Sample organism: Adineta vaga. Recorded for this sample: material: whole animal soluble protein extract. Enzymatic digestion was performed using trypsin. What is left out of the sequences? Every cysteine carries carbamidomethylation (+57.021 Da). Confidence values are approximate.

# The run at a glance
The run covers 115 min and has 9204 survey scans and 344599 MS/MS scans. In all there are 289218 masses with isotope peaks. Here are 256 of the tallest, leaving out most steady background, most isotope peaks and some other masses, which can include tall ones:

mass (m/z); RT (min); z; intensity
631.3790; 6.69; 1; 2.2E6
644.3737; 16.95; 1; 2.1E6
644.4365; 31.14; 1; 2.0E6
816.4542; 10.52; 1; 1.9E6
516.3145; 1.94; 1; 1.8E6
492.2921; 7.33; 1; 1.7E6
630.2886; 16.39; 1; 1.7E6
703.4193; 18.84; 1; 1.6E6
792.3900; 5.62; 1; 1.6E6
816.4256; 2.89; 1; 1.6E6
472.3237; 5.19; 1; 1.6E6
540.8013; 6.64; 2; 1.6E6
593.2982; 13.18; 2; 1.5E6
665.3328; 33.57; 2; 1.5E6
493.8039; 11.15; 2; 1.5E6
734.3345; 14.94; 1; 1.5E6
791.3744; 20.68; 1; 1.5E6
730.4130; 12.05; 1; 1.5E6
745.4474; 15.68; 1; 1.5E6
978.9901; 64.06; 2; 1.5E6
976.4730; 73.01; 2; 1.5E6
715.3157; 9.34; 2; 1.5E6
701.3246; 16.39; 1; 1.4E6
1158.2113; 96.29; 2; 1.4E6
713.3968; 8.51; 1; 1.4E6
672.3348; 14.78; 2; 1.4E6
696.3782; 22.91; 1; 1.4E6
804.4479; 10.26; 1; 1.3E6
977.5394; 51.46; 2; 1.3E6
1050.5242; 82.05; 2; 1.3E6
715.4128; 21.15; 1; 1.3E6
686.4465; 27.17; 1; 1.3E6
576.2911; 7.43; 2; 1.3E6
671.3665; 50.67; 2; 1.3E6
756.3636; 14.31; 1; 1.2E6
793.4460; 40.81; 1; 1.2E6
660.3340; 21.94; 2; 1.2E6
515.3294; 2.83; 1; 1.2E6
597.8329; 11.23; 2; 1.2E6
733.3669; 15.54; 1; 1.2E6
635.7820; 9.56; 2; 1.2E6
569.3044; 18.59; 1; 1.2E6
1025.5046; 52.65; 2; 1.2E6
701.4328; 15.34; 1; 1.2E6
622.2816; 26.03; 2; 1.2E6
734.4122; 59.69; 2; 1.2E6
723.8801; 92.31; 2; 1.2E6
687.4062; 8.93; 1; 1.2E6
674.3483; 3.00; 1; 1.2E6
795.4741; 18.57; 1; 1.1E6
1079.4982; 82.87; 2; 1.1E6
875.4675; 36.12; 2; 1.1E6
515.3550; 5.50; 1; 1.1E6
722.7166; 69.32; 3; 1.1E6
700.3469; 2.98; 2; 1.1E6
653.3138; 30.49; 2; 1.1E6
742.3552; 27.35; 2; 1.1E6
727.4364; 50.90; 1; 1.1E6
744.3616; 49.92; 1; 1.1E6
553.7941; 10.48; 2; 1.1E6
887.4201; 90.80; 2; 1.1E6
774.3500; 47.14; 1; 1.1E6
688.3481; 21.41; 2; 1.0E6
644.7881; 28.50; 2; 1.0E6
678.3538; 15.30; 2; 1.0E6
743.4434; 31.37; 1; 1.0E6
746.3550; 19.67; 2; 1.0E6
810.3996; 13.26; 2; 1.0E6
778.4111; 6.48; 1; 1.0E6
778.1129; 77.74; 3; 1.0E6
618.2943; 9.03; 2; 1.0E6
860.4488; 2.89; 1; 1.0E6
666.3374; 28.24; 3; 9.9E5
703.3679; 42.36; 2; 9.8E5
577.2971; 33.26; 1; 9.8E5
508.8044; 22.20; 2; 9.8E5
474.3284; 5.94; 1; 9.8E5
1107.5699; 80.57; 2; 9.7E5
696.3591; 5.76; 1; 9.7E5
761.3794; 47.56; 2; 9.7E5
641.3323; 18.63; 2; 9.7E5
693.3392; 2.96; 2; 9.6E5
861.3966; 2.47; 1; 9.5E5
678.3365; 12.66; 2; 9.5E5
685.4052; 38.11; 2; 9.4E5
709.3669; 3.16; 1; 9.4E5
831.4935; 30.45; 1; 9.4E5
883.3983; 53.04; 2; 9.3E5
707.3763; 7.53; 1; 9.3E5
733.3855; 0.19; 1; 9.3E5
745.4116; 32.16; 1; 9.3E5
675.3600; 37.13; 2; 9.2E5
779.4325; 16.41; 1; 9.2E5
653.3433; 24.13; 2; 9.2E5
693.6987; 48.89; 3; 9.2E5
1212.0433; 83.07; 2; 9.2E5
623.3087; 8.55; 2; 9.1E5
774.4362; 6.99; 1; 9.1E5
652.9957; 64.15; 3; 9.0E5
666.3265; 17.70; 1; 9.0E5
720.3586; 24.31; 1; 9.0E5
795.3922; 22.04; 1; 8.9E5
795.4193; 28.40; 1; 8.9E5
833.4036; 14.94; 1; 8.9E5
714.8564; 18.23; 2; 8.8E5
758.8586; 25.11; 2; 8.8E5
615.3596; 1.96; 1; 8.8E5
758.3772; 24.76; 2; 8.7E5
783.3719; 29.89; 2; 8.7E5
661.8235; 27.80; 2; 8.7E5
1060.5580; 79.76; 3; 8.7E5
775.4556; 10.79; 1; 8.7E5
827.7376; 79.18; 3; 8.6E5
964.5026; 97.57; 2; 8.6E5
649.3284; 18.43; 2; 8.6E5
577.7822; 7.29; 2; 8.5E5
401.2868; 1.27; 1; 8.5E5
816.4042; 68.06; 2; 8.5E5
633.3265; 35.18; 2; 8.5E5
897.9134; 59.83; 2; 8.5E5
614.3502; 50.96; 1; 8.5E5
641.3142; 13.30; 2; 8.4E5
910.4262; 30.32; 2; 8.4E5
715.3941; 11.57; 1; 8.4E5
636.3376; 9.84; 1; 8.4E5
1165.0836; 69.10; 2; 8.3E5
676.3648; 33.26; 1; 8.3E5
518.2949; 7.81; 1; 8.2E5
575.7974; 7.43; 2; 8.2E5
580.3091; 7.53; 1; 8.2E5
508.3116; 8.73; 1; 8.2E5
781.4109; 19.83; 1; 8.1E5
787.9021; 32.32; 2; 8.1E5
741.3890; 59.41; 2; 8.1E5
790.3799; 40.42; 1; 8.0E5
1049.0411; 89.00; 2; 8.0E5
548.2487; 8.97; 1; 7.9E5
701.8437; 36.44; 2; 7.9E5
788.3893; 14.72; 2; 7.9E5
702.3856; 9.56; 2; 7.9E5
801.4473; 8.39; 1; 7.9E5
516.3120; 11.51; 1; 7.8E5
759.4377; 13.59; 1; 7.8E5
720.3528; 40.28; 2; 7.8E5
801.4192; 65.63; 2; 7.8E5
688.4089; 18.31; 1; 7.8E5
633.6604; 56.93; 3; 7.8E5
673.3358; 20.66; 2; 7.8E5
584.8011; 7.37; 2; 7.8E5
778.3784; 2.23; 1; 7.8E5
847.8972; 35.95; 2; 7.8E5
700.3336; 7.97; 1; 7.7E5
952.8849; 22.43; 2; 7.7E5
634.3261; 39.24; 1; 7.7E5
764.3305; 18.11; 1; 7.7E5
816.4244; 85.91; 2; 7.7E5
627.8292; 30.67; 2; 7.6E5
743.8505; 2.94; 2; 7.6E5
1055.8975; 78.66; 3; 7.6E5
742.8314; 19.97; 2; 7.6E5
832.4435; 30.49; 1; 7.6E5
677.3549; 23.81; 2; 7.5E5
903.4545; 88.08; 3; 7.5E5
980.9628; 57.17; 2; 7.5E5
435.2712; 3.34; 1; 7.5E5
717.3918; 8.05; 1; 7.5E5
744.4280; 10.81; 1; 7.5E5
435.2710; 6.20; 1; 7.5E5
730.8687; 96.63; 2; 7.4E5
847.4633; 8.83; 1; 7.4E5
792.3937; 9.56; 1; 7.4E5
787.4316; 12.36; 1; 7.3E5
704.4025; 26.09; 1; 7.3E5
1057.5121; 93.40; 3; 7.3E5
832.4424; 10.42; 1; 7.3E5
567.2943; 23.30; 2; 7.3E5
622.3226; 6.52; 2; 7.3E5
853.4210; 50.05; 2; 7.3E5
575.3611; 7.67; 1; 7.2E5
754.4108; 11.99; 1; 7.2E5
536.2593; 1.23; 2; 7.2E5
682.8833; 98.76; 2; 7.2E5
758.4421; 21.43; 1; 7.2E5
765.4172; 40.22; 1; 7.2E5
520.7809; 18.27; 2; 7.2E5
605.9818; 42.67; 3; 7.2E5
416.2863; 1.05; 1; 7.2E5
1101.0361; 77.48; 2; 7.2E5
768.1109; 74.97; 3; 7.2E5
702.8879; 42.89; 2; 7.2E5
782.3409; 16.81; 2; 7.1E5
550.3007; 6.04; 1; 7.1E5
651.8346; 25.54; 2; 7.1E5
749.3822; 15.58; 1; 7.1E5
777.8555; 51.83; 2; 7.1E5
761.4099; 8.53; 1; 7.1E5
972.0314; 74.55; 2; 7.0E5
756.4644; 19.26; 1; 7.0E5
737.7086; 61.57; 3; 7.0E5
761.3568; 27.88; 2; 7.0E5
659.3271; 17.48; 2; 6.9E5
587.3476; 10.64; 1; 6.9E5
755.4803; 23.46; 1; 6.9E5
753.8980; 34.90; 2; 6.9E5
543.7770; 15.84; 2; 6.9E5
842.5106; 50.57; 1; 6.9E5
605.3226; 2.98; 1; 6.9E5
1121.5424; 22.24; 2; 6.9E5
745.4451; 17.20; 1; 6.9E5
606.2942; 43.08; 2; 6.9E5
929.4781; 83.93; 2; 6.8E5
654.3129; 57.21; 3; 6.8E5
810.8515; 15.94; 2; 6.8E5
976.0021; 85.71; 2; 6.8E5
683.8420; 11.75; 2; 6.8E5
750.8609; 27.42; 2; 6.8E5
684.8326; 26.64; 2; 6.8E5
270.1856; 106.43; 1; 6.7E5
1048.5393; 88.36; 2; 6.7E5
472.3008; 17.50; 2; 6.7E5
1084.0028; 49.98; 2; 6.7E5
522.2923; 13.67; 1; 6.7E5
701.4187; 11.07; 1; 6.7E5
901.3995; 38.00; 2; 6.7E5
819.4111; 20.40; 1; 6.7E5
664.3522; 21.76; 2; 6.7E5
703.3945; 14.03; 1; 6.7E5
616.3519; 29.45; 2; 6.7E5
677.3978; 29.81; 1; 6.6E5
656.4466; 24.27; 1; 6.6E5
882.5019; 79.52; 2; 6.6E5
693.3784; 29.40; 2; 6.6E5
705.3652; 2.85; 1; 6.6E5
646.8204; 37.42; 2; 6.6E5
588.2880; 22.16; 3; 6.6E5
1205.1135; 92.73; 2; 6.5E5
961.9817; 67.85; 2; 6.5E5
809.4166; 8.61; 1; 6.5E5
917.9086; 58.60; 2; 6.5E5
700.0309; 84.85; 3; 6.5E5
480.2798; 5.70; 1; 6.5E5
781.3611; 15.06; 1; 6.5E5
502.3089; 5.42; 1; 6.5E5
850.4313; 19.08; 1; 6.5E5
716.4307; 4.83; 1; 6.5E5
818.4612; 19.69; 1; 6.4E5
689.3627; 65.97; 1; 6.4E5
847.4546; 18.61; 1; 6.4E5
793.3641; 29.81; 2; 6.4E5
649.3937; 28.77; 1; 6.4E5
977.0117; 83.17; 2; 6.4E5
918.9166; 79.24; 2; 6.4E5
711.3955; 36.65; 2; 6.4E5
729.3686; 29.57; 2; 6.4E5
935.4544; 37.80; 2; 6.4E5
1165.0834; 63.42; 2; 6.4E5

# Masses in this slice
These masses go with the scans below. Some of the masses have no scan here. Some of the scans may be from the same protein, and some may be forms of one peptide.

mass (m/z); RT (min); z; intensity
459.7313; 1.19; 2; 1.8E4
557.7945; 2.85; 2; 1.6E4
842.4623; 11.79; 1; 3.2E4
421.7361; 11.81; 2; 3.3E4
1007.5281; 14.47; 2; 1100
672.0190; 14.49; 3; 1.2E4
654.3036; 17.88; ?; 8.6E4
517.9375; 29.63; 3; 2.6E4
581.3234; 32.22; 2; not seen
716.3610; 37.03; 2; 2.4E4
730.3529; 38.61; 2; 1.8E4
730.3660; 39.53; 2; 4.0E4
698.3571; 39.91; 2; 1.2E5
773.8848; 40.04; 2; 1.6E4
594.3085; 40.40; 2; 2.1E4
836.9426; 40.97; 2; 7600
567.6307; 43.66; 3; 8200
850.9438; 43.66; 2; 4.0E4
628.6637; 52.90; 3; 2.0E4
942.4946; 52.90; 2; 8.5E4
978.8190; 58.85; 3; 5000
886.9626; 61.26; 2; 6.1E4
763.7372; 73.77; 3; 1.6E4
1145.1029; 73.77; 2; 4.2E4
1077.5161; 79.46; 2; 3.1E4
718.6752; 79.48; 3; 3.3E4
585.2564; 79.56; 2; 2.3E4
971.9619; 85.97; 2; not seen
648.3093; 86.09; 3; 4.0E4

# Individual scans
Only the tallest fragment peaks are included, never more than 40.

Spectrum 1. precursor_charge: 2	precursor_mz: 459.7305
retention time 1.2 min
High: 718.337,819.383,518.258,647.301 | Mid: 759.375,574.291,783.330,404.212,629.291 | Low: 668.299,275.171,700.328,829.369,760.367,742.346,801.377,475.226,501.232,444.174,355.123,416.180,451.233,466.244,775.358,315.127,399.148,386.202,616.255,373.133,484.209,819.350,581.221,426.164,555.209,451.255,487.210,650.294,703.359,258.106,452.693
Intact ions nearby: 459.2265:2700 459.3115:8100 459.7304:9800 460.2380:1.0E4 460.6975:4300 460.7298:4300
Putative IDs:
- VTAENEAGK (0.99)
Source protein: non-specific serine/threonine protein kinase (EDS130_LOCUS7710, A0A813X2V2, Adineta ricciae)
Assigned peaks:
258.106	internal EAG
275.171	y3
315.127	internal AEN
355.123	internal ENE-H2O
373.133	internal ENE
386.202	y4-H2O
404.212	y4
416.180	internal TAEN
444.174	internal AENE
501.232	y5-NH3
518.258	y5
629.291	y6-H2O
647.301	y6
700.328	y7-H2O
718.337	y7
801.377	y8-H2O
819.383	y8

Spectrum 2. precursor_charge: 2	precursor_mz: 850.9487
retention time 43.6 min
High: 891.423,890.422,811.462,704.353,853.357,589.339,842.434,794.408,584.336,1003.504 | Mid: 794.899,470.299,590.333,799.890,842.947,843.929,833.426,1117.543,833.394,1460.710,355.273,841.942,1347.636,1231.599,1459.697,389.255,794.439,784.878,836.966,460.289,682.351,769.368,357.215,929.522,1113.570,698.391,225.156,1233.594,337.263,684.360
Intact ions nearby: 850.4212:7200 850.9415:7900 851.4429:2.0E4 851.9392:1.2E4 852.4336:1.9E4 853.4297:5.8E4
Putative IDs:
- IKLS(+27.99)NNLGEDEATLR (0.90)
Source protein: non-specific serine/threonine protein kinase (EDS130_LOCUS7710, A0A813X2V2, Adineta ricciae)
Assigned peaks:
225.156	b2-NH3
337.263	b3-H2O
355.273	b3
357.215	internal KLS(+27.99)
389.255	y3
460.289	y4
470.299	b4
584.336	b5
589.339	y5
698.391	b6
704.353	y6
794.408	y14²⁺
794.439	b7-NH3
811.462	b7
833.394	y7
841.942	precursor-H2O²⁺
842.434	precursor-NH3²⁺
890.422	y8
891.423	y8 iso1
1003.504	y9
1117.543	y10
1231.599	y11
1459.697	y13
1460.710	y13 iso1

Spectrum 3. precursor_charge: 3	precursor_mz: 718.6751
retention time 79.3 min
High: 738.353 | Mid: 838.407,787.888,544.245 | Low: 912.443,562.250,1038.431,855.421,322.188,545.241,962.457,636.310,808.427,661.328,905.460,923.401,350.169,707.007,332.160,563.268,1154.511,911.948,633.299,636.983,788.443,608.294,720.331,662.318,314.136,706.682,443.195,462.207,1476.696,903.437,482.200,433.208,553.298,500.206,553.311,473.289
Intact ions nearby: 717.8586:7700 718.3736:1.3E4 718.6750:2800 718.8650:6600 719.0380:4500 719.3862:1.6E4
Putative IDs:
- ETTFTVPNLLDGHEYDFR (0.90)
Source protein: non-specific serine/threonine protein kinase (EDS130_LOCUS7710, A0A813X2V2, Adineta ricciae)
Assigned peaks:
314.136	b3-H2O
322.188	y2
462.207	y7²⁺
553.298	internal PNLLD
562.250	b5-H2O
661.328	b6-H2O
738.353	y12²⁺
787.888	y13²⁺
838.407	y14²⁺
903.437	y15-NH3²⁺
911.948	y15²⁺
912.443	y15²⁺ iso1
923.401	y7
962.457	y16²⁺
1038.431	y8

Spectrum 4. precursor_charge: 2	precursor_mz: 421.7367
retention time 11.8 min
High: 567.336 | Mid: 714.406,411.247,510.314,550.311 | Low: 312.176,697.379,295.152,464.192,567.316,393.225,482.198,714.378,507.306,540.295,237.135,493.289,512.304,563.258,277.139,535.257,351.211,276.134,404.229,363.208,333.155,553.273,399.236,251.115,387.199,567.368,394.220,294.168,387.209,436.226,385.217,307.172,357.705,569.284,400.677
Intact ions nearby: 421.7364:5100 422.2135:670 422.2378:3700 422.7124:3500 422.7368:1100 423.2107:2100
Putative IDs:
- GAFGVVHR (0.99)
Source protein: non-specific serine/threonine protein kinase (EDS130_LOCUS7710, A0A813X2V2, Adineta ricciae)
Assigned peaks:
237.135	internal VH
276.134	b3
294.168	y2-H2O
295.152	y2-NH3
312.176	y2
333.155	b4
357.705	y6²⁺
393.225	y7²⁺
394.220	y3-NH3
411.247	y3
493.289	y4-NH3
510.314	y4
550.311	y5-NH3
567.336	y5
697.379	y6-NH3
714.406	y6

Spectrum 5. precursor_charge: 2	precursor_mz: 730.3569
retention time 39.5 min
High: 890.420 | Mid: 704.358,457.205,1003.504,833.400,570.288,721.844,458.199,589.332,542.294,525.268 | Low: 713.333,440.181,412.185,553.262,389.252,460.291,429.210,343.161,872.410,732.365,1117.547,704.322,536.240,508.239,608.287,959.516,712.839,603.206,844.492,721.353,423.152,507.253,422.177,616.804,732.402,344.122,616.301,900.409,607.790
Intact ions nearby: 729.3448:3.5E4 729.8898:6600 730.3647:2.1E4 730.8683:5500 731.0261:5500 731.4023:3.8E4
Relative to scan 2, the neutral mass is about 241.18 Da lighter. The peaks in common include scan 2's y3, y4, y5, y6, y7, y8, y9 and y10. Shifted by that mass: that scan's b5 to 343.161 (b3 here), b6 to 457.205 (b4 here), b7 to 570.288 (b5 here).
Putative IDs:
- LS(+27.99)NNLGEDEATLR (0.65)
- (+27.99)-LSNNLGEDEATLR (0.20)
Source protein: non-specific serine/threonine protein kinase (EDS130_LOCUS7710, A0A813X2V2, Adineta ricciae)
Assigned peaks (top candidate):
343.161	b3
344.122	internal S(+27.99)NN
389.252	y3
429.210	a4
440.181	b4-NH3
457.205	b4
460.291	y4
542.294	a5
553.262	b5-NH3
570.288	b5
589.332	y5
607.790	y11-NH3²⁺
608.287	y11-NH3²⁺ iso1
616.301	y11²⁺
616.804	y11²⁺ iso1
704.358	y6
721.353	precursor-H2O²⁺
721.844	precursor-NH3²⁺
833.400	y7
872.410	y8-H2O
890.420	y8
1003.504	y9
1117.547	y10

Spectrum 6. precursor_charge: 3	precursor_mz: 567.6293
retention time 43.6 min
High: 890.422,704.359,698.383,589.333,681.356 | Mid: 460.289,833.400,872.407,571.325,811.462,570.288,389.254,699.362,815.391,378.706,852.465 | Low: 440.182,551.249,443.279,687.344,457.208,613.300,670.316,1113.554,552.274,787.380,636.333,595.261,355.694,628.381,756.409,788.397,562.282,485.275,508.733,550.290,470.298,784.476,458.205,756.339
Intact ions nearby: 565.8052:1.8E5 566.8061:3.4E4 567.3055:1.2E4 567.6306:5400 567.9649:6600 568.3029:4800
Putative IDs:
- IKLS(+27.99)NNLGEDEATLR (0.45)
- (+27.99)-IKLSNNLGEDEATLR (0.30)
- IK(+27.99)LSNNLGEDEATLR (0.10)
Source protein: non-specific serine/threonine protein kinase (EDS130_LOCUS7710, A0A813X2V2, Adineta ricciae)
Assigned peaks (top candidate):
389.254	y3
457.208	internal LS(+27.99)NN
460.289	y4
470.298	b4
571.325	y5-H2O
589.333	y5
681.356	b6-NH3
698.383	b6
704.359	y6
811.462	b7
815.391	y7-H2O
833.400	y7
872.407	y8-H2O
890.422	y8

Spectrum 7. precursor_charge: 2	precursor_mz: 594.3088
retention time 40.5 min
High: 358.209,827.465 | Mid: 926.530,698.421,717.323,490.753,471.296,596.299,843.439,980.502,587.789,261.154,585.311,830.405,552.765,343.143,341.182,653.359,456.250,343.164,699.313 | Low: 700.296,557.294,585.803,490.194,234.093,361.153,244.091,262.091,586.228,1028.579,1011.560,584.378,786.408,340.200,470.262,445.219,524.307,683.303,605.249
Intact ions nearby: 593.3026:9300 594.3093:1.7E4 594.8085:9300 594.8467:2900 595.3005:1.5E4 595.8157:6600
Putative IDs:
- CTVENLLPNK (0.99)
Source protein: non-specific serine/threonine protein kinase (EDS130_LOCUS7710, A0A813X2V2, Adineta ricciae)
Assigned peaks:
234.093	a2
244.091	internal EN
261.154	y2
340.200	y3-H2O
341.182	y3-NH3
343.143	b3-H2O
343.164	internal VEN
358.209	y3
361.153	b3
470.262	internal ENLL
471.296	y4
490.194	b4
584.378	y5
585.311	precursor-H2O²⁺
585.803	precursor-NH3²⁺
586.228	b5-H2O
698.421	y6
699.313	b6-H2O
700.296	b6-NH3
717.323	b6
827.465	y7
830.405	b7
926.530	y8

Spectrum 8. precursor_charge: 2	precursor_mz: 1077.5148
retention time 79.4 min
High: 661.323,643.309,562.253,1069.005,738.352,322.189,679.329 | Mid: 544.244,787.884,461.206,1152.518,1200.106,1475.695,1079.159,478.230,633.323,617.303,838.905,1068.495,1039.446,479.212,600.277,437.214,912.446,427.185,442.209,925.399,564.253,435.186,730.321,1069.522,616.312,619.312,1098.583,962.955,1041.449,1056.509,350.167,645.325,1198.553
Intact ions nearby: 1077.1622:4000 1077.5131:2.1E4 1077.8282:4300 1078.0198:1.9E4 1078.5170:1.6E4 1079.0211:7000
The same neutral mass as scan 3, at another charge and at about the same time. Shared peaks include that scan's y2, y12²⁺ and y13²⁺.
Putative IDs:
- ETTFTVPNLLDGHEYDFR (0.90)
Source protein: non-specific serine/threonine protein kinase (EDS130_LOCUS7710, A0A813X2V2, Adineta ricciae)
Assigned peaks:
322.189	y2
437.214	y3
461.206	b4-H2O
479.212	b4
562.253	b5-H2O
600.277	y4
661.323	b6-H2O
679.329	b6
738.352	y12²⁺
787.884	y13²⁺
1068.495	precursor-H2O²⁺
1069.005	precursor-NH3²⁺
1098.583	b10-H2O
1475.695	y12

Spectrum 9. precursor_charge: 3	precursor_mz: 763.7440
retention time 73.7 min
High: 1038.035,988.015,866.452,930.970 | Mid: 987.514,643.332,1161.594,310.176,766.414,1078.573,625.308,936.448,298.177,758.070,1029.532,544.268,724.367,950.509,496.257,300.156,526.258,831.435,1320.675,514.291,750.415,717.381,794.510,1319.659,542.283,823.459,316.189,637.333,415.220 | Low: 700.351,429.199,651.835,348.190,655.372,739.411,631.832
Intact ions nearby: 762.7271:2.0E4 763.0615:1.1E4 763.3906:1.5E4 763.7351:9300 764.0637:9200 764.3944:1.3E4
Putative IDs:
- TITLEAEVTGLPKPDVEWYK (0.99)
Source protein: non-specific serine/threonine protein kinase (EDS130_LOCUS7710, A0A813X2V2, Adineta ricciae)
Assigned peaks:
298.177	b3-H2O
300.156	internal AEV
310.176	y2
316.189	b3
415.220	internal TLEA
429.199	internal EAEV
496.257	y3
724.367	y5
758.070	precursor-NH3³⁺
766.414	y13²⁺
866.452	y15²⁺
930.970	y16²⁺
936.448	y7
987.514	y17²⁺
988.015	y17²⁺ iso1
1029.532	y18-NH3²⁺
1038.035	y18²⁺
1161.594	y9

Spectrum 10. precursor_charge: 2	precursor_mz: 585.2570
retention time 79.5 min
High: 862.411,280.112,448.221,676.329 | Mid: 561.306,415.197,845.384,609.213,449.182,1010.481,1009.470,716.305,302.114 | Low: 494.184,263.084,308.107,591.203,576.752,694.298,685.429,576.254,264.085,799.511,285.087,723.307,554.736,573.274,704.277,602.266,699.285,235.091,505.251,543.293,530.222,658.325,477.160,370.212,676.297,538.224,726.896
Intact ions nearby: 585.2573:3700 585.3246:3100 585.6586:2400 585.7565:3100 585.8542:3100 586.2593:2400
Putative IDs:
- CFWDIWDK (0.99)
Source protein: non-specific serine/threonine protein kinase (EDS130_LOCUS7710, A0A813X2V2, Adineta ricciae)
Assigned peaks:
280.112	a2
302.114	internal WD
308.107	b2
415.197	internal WDI
448.221	y3
449.182	internal FWD
494.184	b3
505.251	y7²⁺
530.222	internal DIWD
543.293	y4-H2O
561.306	y4
576.254	precursor-H2O²⁺
576.752	precursor-NH3²⁺
591.203	b4-H2O
609.213	b4
658.325	y5-H2O
676.329	y5
704.277	b5-H2O
845.384	y6-NH3
862.411	y6
1009.470	y7
1010.481	y7 iso1

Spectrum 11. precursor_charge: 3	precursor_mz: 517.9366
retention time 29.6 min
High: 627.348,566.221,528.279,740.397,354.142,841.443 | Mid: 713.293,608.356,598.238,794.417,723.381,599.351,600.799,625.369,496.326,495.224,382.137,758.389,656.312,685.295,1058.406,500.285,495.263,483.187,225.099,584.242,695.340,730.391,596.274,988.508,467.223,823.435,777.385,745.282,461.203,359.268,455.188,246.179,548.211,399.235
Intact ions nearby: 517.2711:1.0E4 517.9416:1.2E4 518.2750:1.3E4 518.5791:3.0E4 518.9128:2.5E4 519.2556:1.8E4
Putative IDs:
- REIEVMADLNHPK (0.99)
Source protein: non-specific serine/threonine protein kinase (EDS130_LOCUS7710, A0A813X2V2, Adineta ricciae)
Assigned peaks:
399.235	b3
500.285	a4
528.279	b4
599.351	a5
608.356	y5
627.348	b5
723.381	y6
730.391	a6
758.389	b6
777.385	y7-NH3
794.417	y7

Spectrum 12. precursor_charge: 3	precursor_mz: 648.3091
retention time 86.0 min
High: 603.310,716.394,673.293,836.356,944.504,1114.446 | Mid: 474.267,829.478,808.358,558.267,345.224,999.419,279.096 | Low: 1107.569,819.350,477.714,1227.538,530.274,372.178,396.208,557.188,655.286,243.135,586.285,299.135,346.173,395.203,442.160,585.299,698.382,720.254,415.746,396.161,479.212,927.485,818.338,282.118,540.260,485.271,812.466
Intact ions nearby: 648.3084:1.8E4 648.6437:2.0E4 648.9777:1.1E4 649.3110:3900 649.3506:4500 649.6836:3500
Putative IDs:
- HGSIYDYYDILEEIGR (0.99)
Source protein: non-specific serine/threonine protein kinase (EDS130_LOCUS7710, A0A813X2V2, Adineta ricciae)
Assigned peaks:
243.135	internal LE
279.096	internal YD
282.118	b3
345.224	y3
372.178	internal LEE
395.203	b4
442.160	internal YDY
474.267	y4
479.212	internal SIYD
530.274	a5
540.260	b5-H2O
557.188	internal DYYD
558.267	b5
585.299	y5-H2O
586.285	y5-NH3
603.310	y5
655.286	b6-H2O
673.293	b6
698.382	y6-H2O
716.394	y6
808.358	a7
829.478	y7
836.356	b7
927.485	y8-NH3
944.504	y8
999.419	b8
1107.569	y9
1114.446	b9
1227.538	b10

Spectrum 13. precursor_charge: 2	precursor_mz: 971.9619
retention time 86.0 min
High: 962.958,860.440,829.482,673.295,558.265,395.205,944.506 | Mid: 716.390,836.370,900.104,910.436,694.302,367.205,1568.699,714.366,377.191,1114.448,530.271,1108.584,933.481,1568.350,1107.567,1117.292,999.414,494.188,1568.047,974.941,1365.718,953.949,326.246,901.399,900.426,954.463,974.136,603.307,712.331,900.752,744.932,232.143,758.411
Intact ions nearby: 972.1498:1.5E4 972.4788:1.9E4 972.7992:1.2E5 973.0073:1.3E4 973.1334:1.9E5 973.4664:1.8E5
The same neutral mass as scan 12, in a different charge state and at about the same time. The peaks in common include that scan's b7, b8, b9, y5, y6, y7, y8 and y9.
Putative IDs:
- HGSIYDYYDILEEIGR (0.99)
Source protein: non-specific serine/threonine protein kinase (EDS130_LOCUS7710, A0A813X2V2, Adineta ricciae)
Assigned peaks:
232.143	y2
377.191	b4-H2O
395.205	b4
530.271	a5
558.265	b5
603.307	y5
673.295	b6
716.390	y6
829.482	y7
836.370	b7
944.506	y8
962.958	precursor-H2O²⁺
999.414	b8
1107.567	y9
1114.448	b9

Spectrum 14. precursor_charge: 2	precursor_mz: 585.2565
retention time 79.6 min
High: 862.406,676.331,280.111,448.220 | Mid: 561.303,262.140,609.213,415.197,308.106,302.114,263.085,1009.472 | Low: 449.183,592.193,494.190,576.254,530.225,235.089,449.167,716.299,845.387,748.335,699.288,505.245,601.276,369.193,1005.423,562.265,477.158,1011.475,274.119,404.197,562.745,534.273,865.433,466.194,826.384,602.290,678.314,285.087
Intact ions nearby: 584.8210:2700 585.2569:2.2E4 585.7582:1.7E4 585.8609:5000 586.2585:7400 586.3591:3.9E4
The same precursor as scan 10 and at about the same time. The peaks in common include that scan's b3, b4, y3, y4, y5, y6, y7 and y7²⁺.
Putative IDs:
- CFWDIWDK (0.99)
Source protein: non-specific serine/threonine protein kinase (EDS130_LOCUS7710, A0A813X2V2, Adineta ricciae)
Assigned peaks:
262.140	y2
274.119	internal WD-CO
280.111	a2
302.114	internal WD
308.106	b2
415.197	internal WDI
448.220	y3
449.183	internal FWD
466.194	a3
494.190	b3
505.245	y7²⁺
530.225	internal DIWD
561.303	y4
562.265	internal FWDI
576.254	precursor-H2O²⁺
601.276	internal WDIW
609.213	b4
676.331	y5
845.387	y6-NH3
862.406	y6
1009.472	y7

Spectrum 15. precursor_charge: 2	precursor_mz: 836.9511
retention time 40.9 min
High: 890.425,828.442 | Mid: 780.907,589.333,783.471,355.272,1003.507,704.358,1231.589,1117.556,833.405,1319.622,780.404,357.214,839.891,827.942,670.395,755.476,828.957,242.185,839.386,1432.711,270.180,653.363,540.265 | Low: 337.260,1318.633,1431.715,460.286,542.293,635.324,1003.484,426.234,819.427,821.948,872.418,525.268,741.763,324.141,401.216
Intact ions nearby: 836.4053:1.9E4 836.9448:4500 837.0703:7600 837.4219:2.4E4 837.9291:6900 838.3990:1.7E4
Relative to scan 2, the neutral mass is about 28.00 Da lighter. Shared peaks include that scan's y4, y5, y6, y7, y8, y9, y10 and y11. Moved by the same mass, divided by the ion's charge: that scan's b6 to 670.395, b7 to 783.471, y13 to 1431.715, y14²⁺ to 780.404.
Putative IDs:
- IKLSNNLGEDEATLR (0.99)
Source protein: non-specific serine/threonine protein kinase (EDS130_LOCUS7710, A0A813X2V2, Adineta ricciae)
Assigned peaks:
242.185	b2
337.260	b3-H2O
355.272	b3
460.286	y4
589.333	y5
653.363	b6-NH3
670.395	b6
704.358	y6
755.476	a7
780.404	y14²⁺
780.907	y14²⁺ iso1
783.471	b7
827.942	precursor-H2O²⁺
828.442	precursor-NH3²⁺
833.405	y7
872.418	y8-H2O
890.425	y8
1003.507	y9
1117.556	y10
1231.589	y11
1318.633	y12
1431.715	y13
1432.711	y13 iso1

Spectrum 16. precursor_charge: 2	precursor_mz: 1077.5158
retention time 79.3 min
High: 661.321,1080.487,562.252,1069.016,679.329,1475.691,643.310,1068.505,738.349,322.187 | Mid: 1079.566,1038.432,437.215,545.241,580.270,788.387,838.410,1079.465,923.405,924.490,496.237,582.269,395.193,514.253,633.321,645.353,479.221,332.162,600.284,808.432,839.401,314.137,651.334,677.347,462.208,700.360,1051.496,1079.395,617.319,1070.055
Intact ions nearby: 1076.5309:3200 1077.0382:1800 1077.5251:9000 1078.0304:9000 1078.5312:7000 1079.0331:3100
Same precursor as scan 8 and at about the same time. Recurring here: that scan's b4, b6, y2, y3, y4, y12 and y12²⁺.
Putative IDs:
- ETTFTVPNLLDGHEYDFR (0.90)
Source protein: non-specific serine/threonine protein kinase (EDS130_LOCUS7710, A0A813X2V2, Adineta ricciae)
Assigned peaks:
314.137	b3-H2O
322.187	y2
437.215	y3
479.221	b4
562.252	b5-H2O
580.270	b5
582.269	y4-H2O
600.284	y4
651.334	a6
661.321	b6-H2O
679.329	b6
738.349	y12²⁺
838.410	y14²⁺
923.405	y7
1038.432	y8
1068.505	precursor-H2O²⁺
1069.016	precursor-NH3²⁺
1475.691	y12

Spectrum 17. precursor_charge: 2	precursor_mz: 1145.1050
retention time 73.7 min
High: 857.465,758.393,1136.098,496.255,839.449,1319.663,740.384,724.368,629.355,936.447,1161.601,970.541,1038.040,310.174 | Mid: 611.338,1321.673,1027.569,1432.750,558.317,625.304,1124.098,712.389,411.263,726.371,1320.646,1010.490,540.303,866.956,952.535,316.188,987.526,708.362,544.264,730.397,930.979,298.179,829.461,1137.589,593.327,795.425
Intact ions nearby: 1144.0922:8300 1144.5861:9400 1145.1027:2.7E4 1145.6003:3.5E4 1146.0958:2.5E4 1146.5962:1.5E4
Same neutral mass as scan 9, at another charge and at about the same time. Shared peaks include scan 9's y2, y3, y5, y7, y9, y16²⁺, y17²⁺ and y18²⁺.
Putative IDs:
- TITLEAEVTGLPKPDVEWYK (0.99)
Source protein: non-specific serine/threonine protein kinase (EDS130_LOCUS7710, A0A813X2V2, Adineta ricciae)
Assigned peaks:
298.179	b3-H2O
310.174	y2
316.188	b3
411.263	b4-H2O
496.255	y3
540.303	b5-H2O
558.317	b5
611.338	b6-H2O
625.304	y4
629.355	b6
708.362	y12-NH3²⁺
724.368	y5
730.397	a7
740.384	b7-H2O
758.393	b7
839.449	b8-H2O
857.465	b8
930.979	y16²⁺
936.447	y7
987.526	y17²⁺
1038.040	y18²⁺
1136.098	precursor-H2O²⁺
1161.601	y9
1432.750	y12

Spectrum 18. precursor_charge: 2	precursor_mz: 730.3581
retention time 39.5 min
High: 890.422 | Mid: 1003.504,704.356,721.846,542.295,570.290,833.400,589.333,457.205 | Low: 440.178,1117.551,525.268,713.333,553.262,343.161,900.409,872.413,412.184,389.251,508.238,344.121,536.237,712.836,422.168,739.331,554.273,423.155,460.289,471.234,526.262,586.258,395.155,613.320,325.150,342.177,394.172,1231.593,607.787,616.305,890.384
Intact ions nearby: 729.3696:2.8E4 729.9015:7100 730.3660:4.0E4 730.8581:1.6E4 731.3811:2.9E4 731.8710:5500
Compared with scan 2, this peptide measures about 241.18 Da lighter. Shared peaks include scan 2's y4, y5, y6, y7, y8, y9, y10 and y11. Shifted by that mass: that scan's b5 to 343.161 (b3 here), b6 to 457.205 (b4 here), b7 to 570.290 (b5 here).
Putative IDs:
- LS(+27.99)NNLGEDEATLR (0.65)
- (+27.99)-LSNNLGEDEATLR (0.20)
Source protein: non-specific serine/threonine protein kinase (EDS130_LOCUS7710, A0A813X2V2, Adineta ricciae)
Assigned peaks (top candidate):
325.150	b3-H2O
342.177	internal NNL
343.161	b3
344.121	internal S(+27.99)NN
389.251	y3
440.178	b4-NH3
457.205	b4
460.289	y4
542.295	a5
553.262	b5-NH3
570.290	b5
589.333	y5
607.787	y11-NH3²⁺
616.305	y11²⁺
704.356	y6
721.846	precursor-NH3²⁺
739.331	b7-NH3
833.400	y7
872.413	y8-H2O
890.422	y8
1003.504	y9
1117.551	y10
1231.593	y11

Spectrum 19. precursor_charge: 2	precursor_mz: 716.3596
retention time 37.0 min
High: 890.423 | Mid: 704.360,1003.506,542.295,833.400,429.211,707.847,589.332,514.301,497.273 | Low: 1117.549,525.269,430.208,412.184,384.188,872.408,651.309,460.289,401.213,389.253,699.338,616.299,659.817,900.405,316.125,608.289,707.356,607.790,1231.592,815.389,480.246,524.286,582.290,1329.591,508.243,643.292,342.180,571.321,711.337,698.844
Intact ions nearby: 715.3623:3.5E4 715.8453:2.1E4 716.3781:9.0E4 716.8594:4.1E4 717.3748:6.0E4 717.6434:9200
Relative to scan 15, the neutral mass is about 241.18 Da lighter. The peaks in common include scan 15's y4, y5, y6, y7, y8, y9, y10 and y11. Shifted by that mass, divided by the ion's charge: that scan's b6 to 429.211 (b4 here), b7 to 542.295 (b5 here), y14²⁺ to 659.817 (y12²⁺ here).
Putative IDs:
- LSNNLGEDEATLR (0.99)
Source protein: non-specific serine/threonine protein kinase (EDS130_LOCUS7710, A0A813X2V2, Adineta ricciae)
Assigned peaks:
316.125	internal SNN
342.180	internal NNL
389.253	y3
401.213	a4
412.184	b4-NH3
429.211	b4
460.289	y4
514.301	a5
524.286	b5-H2O
525.269	b5-NH3
542.295	b5
571.321	y5-H2O
582.290	b6-NH3
589.332	y5
607.790	y11-NH3²⁺
608.289	y11-NH3²⁺ iso1
616.299	y11²⁺
651.309	y12-NH3²⁺
659.817	y12²⁺
704.360	y6
707.356	precursor-H2O²⁺
707.847	precursor-NH3²⁺
711.337	b7-NH3
815.389	y7-H2O
833.400	y7
872.408	y8-H2O
890.423	y8
1003.506	y9
1117.549	y10
1231.592	y11

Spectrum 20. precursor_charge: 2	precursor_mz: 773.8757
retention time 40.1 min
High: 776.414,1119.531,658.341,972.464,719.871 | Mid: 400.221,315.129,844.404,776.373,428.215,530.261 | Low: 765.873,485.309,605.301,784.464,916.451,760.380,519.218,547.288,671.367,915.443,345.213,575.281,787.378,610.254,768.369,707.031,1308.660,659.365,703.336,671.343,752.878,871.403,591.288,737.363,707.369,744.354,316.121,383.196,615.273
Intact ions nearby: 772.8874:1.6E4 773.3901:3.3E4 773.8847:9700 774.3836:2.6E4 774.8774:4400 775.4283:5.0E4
Putative IDs:
- AENIFGAGEPSEPTK (0.99)
Source protein: non-specific serine/threonine protein kinase (EDS130_LOCUS7710, A0A813X2V2, Adineta ricciae)
Assigned peaks:
315.129	b3
345.213	y3
400.221	a4
428.215	b4
547.288	a5
575.281	b5
615.273	b6-NH3
658.341	y6
703.336	b7
787.378	y7
844.404	y8
871.403	b9-H2O
915.443	y9
916.451	y9 iso1
972.464	y10
1119.531	y11

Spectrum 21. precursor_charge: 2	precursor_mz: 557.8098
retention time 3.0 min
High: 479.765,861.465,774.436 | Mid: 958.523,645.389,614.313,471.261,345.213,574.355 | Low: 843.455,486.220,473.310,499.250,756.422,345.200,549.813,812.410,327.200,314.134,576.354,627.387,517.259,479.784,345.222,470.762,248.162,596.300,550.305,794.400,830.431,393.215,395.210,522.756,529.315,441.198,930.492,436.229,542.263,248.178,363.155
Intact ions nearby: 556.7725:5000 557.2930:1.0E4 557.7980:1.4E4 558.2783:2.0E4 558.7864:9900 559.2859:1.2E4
Putative IDs:
- GVPSEATKPTK (0.99)
Source protein: non-specific serine/threonine protein kinase (EDS130_LOCUS7710, A0A813X2V2, Adineta ricciae)
Assigned peaks:
248.162	y2
314.134	internal PSE
327.200	y3-H2O
345.213	y3
470.762	y9-H2O²⁺
473.310	y4
479.765	y9²⁺
486.220	internal PSEAT
574.355	y5
614.313	internal PSEATK
627.387	y6-H2O
645.389	y6
756.422	y7-H2O
774.436	y7
843.455	y8-H2O
861.465	y8
958.523	y9

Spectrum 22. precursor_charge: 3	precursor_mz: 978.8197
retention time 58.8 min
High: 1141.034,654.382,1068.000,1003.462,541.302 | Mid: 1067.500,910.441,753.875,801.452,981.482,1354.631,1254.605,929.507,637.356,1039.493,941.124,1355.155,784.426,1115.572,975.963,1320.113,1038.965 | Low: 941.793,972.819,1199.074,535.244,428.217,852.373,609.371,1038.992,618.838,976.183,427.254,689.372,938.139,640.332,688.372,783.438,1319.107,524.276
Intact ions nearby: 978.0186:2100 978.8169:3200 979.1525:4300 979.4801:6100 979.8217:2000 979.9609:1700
Putative IDs:
- ILAENIFGAGEPSEPTKTVQTTDSDASR (0.90)
Source protein: non-specific serine/threonine protein kinase (EDS130_LOCUS7710, A0A813X2V2, Adineta ricciae)
Assigned peaks:
427.254	b4
428.217	internal LAEN
524.276	b5-NH3
535.244	y5
541.302	b5
637.356	b6-NH3
640.332	internal PSEPTK
654.382	b6
753.875	y14²⁺
783.438	b7-H2O
784.426	b7-NH3
801.452	b7
852.373	y8
910.441	y17²⁺
929.507	b9
941.124	y27³⁺
972.819	precursor-H2O³⁺
1003.462	y19²⁺
1038.992	y20²⁺
1039.493	y20²⁺ iso1
1067.500	y21²⁺
1068.000	y21²⁺ iso1
1115.572	b11
1141.034	y22²⁺
1254.605	y24²⁺
1319.107	y25²⁺
1354.631	y26²⁺

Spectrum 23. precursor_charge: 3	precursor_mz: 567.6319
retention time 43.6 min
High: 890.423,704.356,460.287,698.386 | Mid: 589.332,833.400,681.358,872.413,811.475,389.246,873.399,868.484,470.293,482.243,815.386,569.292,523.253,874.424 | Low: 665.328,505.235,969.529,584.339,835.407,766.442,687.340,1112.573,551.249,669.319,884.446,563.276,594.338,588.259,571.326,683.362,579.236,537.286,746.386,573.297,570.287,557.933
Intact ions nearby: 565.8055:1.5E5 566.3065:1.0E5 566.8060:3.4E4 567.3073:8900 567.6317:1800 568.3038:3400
The same neutral mass as scan 2, in a different charge state and at about the same time. Recurring here: that scan's b6, b7, y3, y4, y5, y6, y7 and y8.
Putative IDs:
- IKLS(+27.99)NNLGEDEATLR (0.55)
- (+27.99)-IKLSNNLGEDEATLR (0.30)
- other (0.15)
Source protein: non-specific serine/threonine protein kinase (EDS130_LOCUS7710, A0A813X2V2, Adineta ricciae)
Assigned peaks (top candidate):
389.246	y3
460.287	y4
470.293	b4
571.326	y5-H2O
584.339	b5
589.332	y5
681.358	b6-NH3
687.340	y6-NH3
698.386	b6
704.356	y6
811.475	b7
815.386	y7-H2O
833.400	y7
868.484	b8
872.413	y8-H2O
873.399	y8-NH3
890.423	y8
1112.573	b10

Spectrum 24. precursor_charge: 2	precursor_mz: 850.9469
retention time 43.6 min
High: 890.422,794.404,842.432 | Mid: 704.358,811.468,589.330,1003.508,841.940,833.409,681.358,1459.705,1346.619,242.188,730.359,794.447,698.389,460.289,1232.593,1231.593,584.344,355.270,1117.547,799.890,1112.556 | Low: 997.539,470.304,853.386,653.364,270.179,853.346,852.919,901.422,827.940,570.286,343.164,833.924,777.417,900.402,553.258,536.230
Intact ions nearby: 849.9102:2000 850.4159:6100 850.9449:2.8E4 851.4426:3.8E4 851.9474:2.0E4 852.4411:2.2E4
The same precursor as scan 2 and at about the same time. The peaks in common include that scan's y6, y7, y8, y9, y10, y11, y13 and y14²⁺.
Putative IDs:
- IKLS(+27.99)NNLGEDEATLR (0.90)
Source protein: non-specific serine/threonine protein kinase (EDS130_LOCUS7710, A0A813X2V2, Adineta ricciae)
Assigned peaks:
242.188	b2
343.164	internal LS(+27.99)N
355.270	b3
460.289	y4
470.304	b4
584.344	b5
589.330	y5
681.358	b6-NH3
698.389	b6
704.358	y6
730.359	y13²⁺
794.404	y14²⁺
794.447	b7-NH3
811.468	b7
833.409	y7
841.940	precursor-H2O²⁺
842.432	precursor-NH3²⁺
890.422	y8
997.539	b9
1003.508	y9
1112.556	b10
1117.547	y10
1231.593	y11
1232.593	y11 iso1
1346.619	y12
1459.705	y13

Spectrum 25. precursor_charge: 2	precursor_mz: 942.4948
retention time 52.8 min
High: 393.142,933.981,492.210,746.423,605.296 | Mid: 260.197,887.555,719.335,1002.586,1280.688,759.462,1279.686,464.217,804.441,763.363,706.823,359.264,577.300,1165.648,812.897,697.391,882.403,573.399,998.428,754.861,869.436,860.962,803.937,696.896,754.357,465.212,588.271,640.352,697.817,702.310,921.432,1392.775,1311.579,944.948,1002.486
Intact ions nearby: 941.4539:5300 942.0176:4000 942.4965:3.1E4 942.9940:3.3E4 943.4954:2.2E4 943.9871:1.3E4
Putative IDs:
- YNDVLNYDKGETIVIK (0.99)
Source protein: non-specific serine/threonine protein kinase (EDS130_LOCUS7710, A0A813X2V2, Adineta ricciae)
Assigned peaks:
260.197	y2
359.264	y3
393.142	b3
464.217	a4
492.210	b4
573.399	y5
577.300	a5
588.271	b5-NH3
605.296	b5
640.352	y11²⁺
696.896	y12²⁺
697.817	b12-H2O²⁺
702.310	b6-NH3
706.823	b12²⁺
719.335	b6
746.423	y13²⁺
754.357	b13-H2O²⁺
754.861	b13-H2O²⁺ iso1
759.462	y7
763.363	b13²⁺
803.937	y14²⁺
812.897	b14²⁺
860.962	y15²⁺
869.436	b15²⁺
882.403	b7
887.555	y8
933.981	precursor-NH3²⁺
1002.586	y9
1165.648	y10
1279.686	y11
1280.688	y11 iso1
1311.579	b11
1392.775	y12

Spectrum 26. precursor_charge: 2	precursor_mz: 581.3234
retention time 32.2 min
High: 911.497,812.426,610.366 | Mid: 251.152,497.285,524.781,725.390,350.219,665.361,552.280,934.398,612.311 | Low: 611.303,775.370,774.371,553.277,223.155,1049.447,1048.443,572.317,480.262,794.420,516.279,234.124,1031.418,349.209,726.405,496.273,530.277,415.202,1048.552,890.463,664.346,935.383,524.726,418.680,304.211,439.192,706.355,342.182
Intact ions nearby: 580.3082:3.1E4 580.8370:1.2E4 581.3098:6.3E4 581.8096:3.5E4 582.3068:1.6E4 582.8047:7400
Putative IDs:
- LHVSDLPGAPR (0.99)
Source protein: non-specific serine/threonine protein kinase (EDS130_LOCUS7710, A0A813X2V2, Adineta ricciae)
Assigned peaks:
223.155	a2
251.152	b2
350.219	b3
439.192	internal HVSD
480.262	y5-NH3
497.285	y5
524.781	y10²⁺
552.280	b5
572.317	precursor-H2O²⁺
610.366	y6
665.361	b6
725.390	y7
794.420	y8-H2O
812.426	y8
890.463	b9
911.497	y9
1048.552	y10

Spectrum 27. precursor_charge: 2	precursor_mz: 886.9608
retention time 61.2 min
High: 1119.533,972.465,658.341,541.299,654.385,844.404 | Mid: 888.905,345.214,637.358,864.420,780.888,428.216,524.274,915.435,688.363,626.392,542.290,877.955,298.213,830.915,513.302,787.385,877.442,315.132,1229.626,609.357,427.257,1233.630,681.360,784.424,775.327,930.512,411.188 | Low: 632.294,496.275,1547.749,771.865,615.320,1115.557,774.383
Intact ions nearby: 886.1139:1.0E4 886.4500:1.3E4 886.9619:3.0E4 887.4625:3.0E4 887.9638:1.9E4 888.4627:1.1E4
Against scan 20, the neutral mass is about 226.17 Da heavier. The peaks in common include that scan's y3, y6, y7, y8, y9, y10 and y11. Shifted by that mass: scan 20's b3 to 541.299 (b5 here), b4 to 654.385 (b6 here).
Putative IDs:
- ILAENIFGAGEPSEPTK (0.99)
Source protein: non-specific serine/threonine protein kinase (EDS130_LOCUS7710, A0A813X2V2, Adineta ricciae)
Assigned peaks:
298.213	b3
315.132	internal AEN
345.214	y3
411.188	internal PSEP
427.257	b4
428.216	internal LAEN
513.302	a5
524.274	b5-NH3
541.299	b5
626.392	a6
637.358	b6-NH3
654.385	b6
658.341	y6
784.424	b7-NH3
787.385	y7
844.404	y8
877.955	precursor-H2O²⁺
915.435	y9
972.465	y10
1119.533	y11

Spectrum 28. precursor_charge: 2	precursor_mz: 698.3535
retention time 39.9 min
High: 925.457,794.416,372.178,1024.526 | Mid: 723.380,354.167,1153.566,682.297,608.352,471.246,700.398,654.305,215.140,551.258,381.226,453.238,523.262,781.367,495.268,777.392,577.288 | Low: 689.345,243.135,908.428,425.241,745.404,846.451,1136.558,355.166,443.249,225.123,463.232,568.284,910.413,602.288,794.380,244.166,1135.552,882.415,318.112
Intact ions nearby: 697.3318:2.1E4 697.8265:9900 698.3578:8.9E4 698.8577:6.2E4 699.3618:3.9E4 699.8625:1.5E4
Relative to scan 11, the neutral mass is about 156.10 Da lighter. Recurring here: that scan's y5, y6 and y7. Shifted by that mass: scan 11's b3 to 243.135 (b2 here), b4 to 372.178 (b3 here), b5 to 471.246 (b4 here), b6 to 602.288 (b5 here).
Putative IDs:
- EIEVMADLNHPK (0.99)
Source protein: non-specific serine/threonine protein kinase (EDS130_LOCUS7710, A0A813X2V2, Adineta ricciae)
Assigned peaks:
215.140	a2
225.123	b2-H2O
243.135	b2
244.166	y2
318.112	internal MAD
354.167	b3-H2O
372.178	b3
381.226	y3
443.249	a4
453.238	b4-H2O
463.232	y8²⁺
471.246	b4
495.268	y4
568.284	y10-H2O²⁺
577.288	y10²⁺
602.288	b5
608.352	y5
689.345	precursor-H2O²⁺
723.380	y6
777.392	y7-NH3
794.416	y7
908.428	y8-NH3
925.457	y8
1024.526	y9
1135.552	y10-H2O
1153.566	y10

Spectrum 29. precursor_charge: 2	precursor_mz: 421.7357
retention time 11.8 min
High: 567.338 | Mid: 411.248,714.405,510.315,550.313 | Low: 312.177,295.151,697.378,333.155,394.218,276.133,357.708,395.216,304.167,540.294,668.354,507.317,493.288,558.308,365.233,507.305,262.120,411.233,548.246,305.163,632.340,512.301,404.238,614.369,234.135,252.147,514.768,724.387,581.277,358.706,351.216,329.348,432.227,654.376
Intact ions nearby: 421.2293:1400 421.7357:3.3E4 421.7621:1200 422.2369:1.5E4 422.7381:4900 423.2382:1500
Same precursor as scan 4 and at about the same time. Recurring here: scan 4's b3, b4, y2, y3, y4, y5, y6 and y6²⁺.
Putative IDs:
- GAFGVVHR (0.99)
Source protein: non-specific serine/threonine protein kinase (EDS130_LOCUS7710, A0A813X2V2, Adineta ricciae)
Assigned peaks:
276.133	b3
295.151	y2-NH3
304.167	internal FGV
305.163	a4
312.177	y2
333.155	b4
357.708	y6²⁺
394.218	y3-NH3
411.248	y3
432.227	b5
493.288	y4-NH3
510.315	y4
550.313	y5-NH3
567.338	y5
668.354	b7
697.378	y6-NH3
714.405	y6

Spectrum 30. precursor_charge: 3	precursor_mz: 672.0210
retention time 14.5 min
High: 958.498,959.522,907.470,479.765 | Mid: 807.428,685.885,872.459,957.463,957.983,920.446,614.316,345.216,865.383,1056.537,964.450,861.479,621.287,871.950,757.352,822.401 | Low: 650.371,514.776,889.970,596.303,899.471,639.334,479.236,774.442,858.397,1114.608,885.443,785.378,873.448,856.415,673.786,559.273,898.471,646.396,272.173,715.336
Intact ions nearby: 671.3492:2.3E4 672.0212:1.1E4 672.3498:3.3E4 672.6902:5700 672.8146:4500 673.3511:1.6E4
Relative to scan 21, this peptide measures about 899.44 Da heavier. Shared peaks include that scan's y3, y7, y8 and y9²⁺.
Putative IDs:
- VTAENEAGKGVPSEATKPTK (0.99)
Source protein: non-specific serine/threonine protein kinase (EDS130_LOCUS7710, A0A813X2V2, Adineta ricciae)
Assigned peaks:
345.216	y3
479.236	b10²⁺
479.765	y9²⁺
614.316	internal PSEATK
650.371	y13²⁺
685.885	y14²⁺
715.336	b7
774.442	y7
807.428	y16²⁺
861.479	y8
871.950	y17²⁺
898.471	y18-H2O²⁺
907.470	y18²⁺
957.463	b10
957.983	y19²⁺
1056.537	b11
1114.608	y11

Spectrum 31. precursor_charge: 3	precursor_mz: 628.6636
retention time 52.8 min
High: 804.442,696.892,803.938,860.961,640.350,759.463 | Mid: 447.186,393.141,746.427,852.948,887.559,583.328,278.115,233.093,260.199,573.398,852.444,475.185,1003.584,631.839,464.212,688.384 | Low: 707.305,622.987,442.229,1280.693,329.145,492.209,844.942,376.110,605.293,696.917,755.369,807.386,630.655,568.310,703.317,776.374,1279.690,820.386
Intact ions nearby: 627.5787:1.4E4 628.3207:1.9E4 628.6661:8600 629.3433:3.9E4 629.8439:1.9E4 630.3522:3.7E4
The same neutral mass as scan 25, at another charge and at about the same time. Recurring here: scan 25's y7, y8, y11, y11²⁺, y12²⁺, y13²⁺, y14²⁺ and y15²⁺.
Putative IDs:
- YNDVLNYDKGETIVIK (0.99)
Source protein: non-specific serine/threonine protein kinase (EDS130_LOCUS7710, A0A813X2V2, Adineta ricciae)
Assigned peaks:
260.199	y2
278.115	b2
329.145	internal NDV
393.141	b3
442.229	internal NDVL
464.212	a4
475.185	b4-NH3
492.209	b4
573.398	y5
583.328	y10²⁺
605.293	b5
622.987	precursor-NH3³⁺
631.839	y11-NH3²⁺
640.350	y11²⁺
688.384	y12-NH3²⁺
696.892	y12²⁺
746.427	y13²⁺
759.463	y7
803.938	y14²⁺
804.442	y14²⁺ iso1
852.444	y15-NH3²⁺
852.948	y15-NH3²⁺ iso1
860.961	y15²⁺
887.559	y8
1279.690	y11
1280.693	y11 iso1

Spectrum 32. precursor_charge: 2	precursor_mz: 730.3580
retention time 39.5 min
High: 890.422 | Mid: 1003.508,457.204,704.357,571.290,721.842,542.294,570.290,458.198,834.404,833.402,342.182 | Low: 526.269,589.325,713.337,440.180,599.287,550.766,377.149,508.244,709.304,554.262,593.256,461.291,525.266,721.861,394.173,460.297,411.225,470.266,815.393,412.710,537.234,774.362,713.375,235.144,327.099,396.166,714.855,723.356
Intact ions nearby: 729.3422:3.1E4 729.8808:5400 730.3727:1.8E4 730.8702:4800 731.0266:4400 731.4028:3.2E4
Compared with scan 19, the neutral mass is about 28.00 Da heavier. Shared peaks include scan 19's y5, y6, y7, y8 and y9. Moved by the same mass: scan 19's b4 to 457.204, b5 to 570.290.
Putative IDs:
- LS(+27.99)NNLGEDEATLR (0.55)
- (+27.99)-LSNNLGEDEATLR (0.30)
- other (0.15)
Source protein: non-specific serine/threonine protein kinase (EDS130_LOCUS7710, A0A813X2V2, Adineta ricciae)
Assigned peaks (top candidate):
440.180	b4-NH3
457.204	b4
542.294	a5
550.766	y10-NH3²⁺
570.290	b5
589.325	y5
704.357	y6
721.842	precursor-NH3²⁺
815.393	y7-H2O
833.402	y7
890.422	y8
1003.508	y9

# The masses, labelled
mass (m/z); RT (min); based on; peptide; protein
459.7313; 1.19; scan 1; VTAENEAGK; non-specific serine/threonine protein kinase (A0A813X2V2)
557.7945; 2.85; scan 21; GVPSEATKPTK; non-specific serine/threonine protein kinase (A0A813X2V2)
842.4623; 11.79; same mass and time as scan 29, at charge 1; GAFGVVHR; non-specific serine/threonine protein kinase (A0A813X2V2)
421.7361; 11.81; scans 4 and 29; GAFGVVHR; non-specific serine/threonine protein kinase (A0A813X2V2)
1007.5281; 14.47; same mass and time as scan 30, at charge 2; VTAENEAGKGVPSEATKPTK; non-specific serine/threonine protein kinase (A0A813X2V2)
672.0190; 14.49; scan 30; VTAENEAGKGVPSEATKPTK; non-specific serine/threonine protein kinase (A0A813X2V2)
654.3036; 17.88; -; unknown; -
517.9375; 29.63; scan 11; REIEVMADLNHPK; non-specific serine/threonine protein kinase (A0A813X2V2)
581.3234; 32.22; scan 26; LHVSDLPGAPR; non-specific serine/threonine protein kinase (A0A813X2V2)
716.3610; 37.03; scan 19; LSNNLGEDEATLR; non-specific serine/threonine protein kinase (A0A813X2V2)
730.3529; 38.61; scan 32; LS(+27.99)NNLGEDEATLR (site uncertain); non-specific serine/threonine protein kinase (A0A813X2V2)
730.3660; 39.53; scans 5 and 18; LS(+27.99)NNLGEDEATLR (site uncertain); non-specific serine/threonine protein kinase (A0A813X2V2)
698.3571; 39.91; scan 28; EIEVMADLNHPK; non-specific serine/threonine protein kinase (A0A813X2V2)
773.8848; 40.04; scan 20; AENIFGAGEPSEPTK; non-specific serine/threonine protein kinase (A0A813X2V2)
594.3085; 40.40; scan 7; CTVENLLPNK; non-specific serine/threonine protein kinase (A0A813X2V2)
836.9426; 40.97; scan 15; IKLSNNLGEDEATLR; non-specific serine/threonine protein kinase (A0A813X2V2)
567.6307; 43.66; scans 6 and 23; IKLS(+27.99)NNLGEDEATLR (site uncertain); non-specific serine/threonine protein kinase (A0A813X2V2)
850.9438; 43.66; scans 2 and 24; IKLS(+27.99)NNLGEDEATLR; non-specific serine/threonine protein kinase (A0A813X2V2)
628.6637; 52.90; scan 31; YNDVLNYDKGETIVIK; non-specific serine/threonine protein kinase (A0A813X2V2)
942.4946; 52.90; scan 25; YNDVLNYDKGETIVIK; non-specific serine/threonine protein kinase (A0A813X2V2)
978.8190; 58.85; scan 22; ILAENIFGAGEPSEPTKTVQTTDSDASR; non-specific serine/threonine protein kinase (A0A813X2V2)
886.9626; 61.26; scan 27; ILAENIFGAGEPSEPTK; non-specific serine/threonine protein kinase (A0A813X2V2)
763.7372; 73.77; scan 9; TITLEAEVTGLPKPDVEWYK; non-specific serine/threonine protein kinase (A0A813X2V2)
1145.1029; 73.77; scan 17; TITLEAEVTGLPKPDVEWYK; non-specific serine/threonine protein kinase (A0A813X2V2)
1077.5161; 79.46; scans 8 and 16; ETTFTVPNLLDGHEYDFR; non-specific serine/threonine protein kinase (A0A813X2V2)
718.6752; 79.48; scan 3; ETTFTVPNLLDGHEYDFR; non-specific serine/threonine protein kinase (A0A813X2V2)
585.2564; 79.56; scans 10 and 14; CFWDIWDK; non-specific serine/threonine protein kinase (A0A813X2V2)
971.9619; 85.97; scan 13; HGSIYDYYDILEEIGR; non-specific serine/threonine protein kinase (A0A813X2V2)
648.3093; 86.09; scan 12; HGSIYDYYDILEEIGR; non-specific serine/threonine protein kinase (A0A813X2V2)

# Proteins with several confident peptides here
- Scans 1, 2, 3, 4, 5, 6, 7, 8, 9, 10, 11, 12, 13, 14, 15, 16, 17, 18, 19, 20, 21, 22, 23, 24, 25, 26, 27, 28, 29, 30, 31 and 32: 18 peptides of non-specific serine/threonine protein kinase (EDS130_LOCUS7710, A0A813X2V2, Adineta ricciae). These scans cover residues 3312-3329, 3431-3450, 3476-3495, 3561-3576, 3628-3653, 3706-3715, 3721-3748, 3774-3781, 3792-3815 and 3843-3855 of its 6378 residues.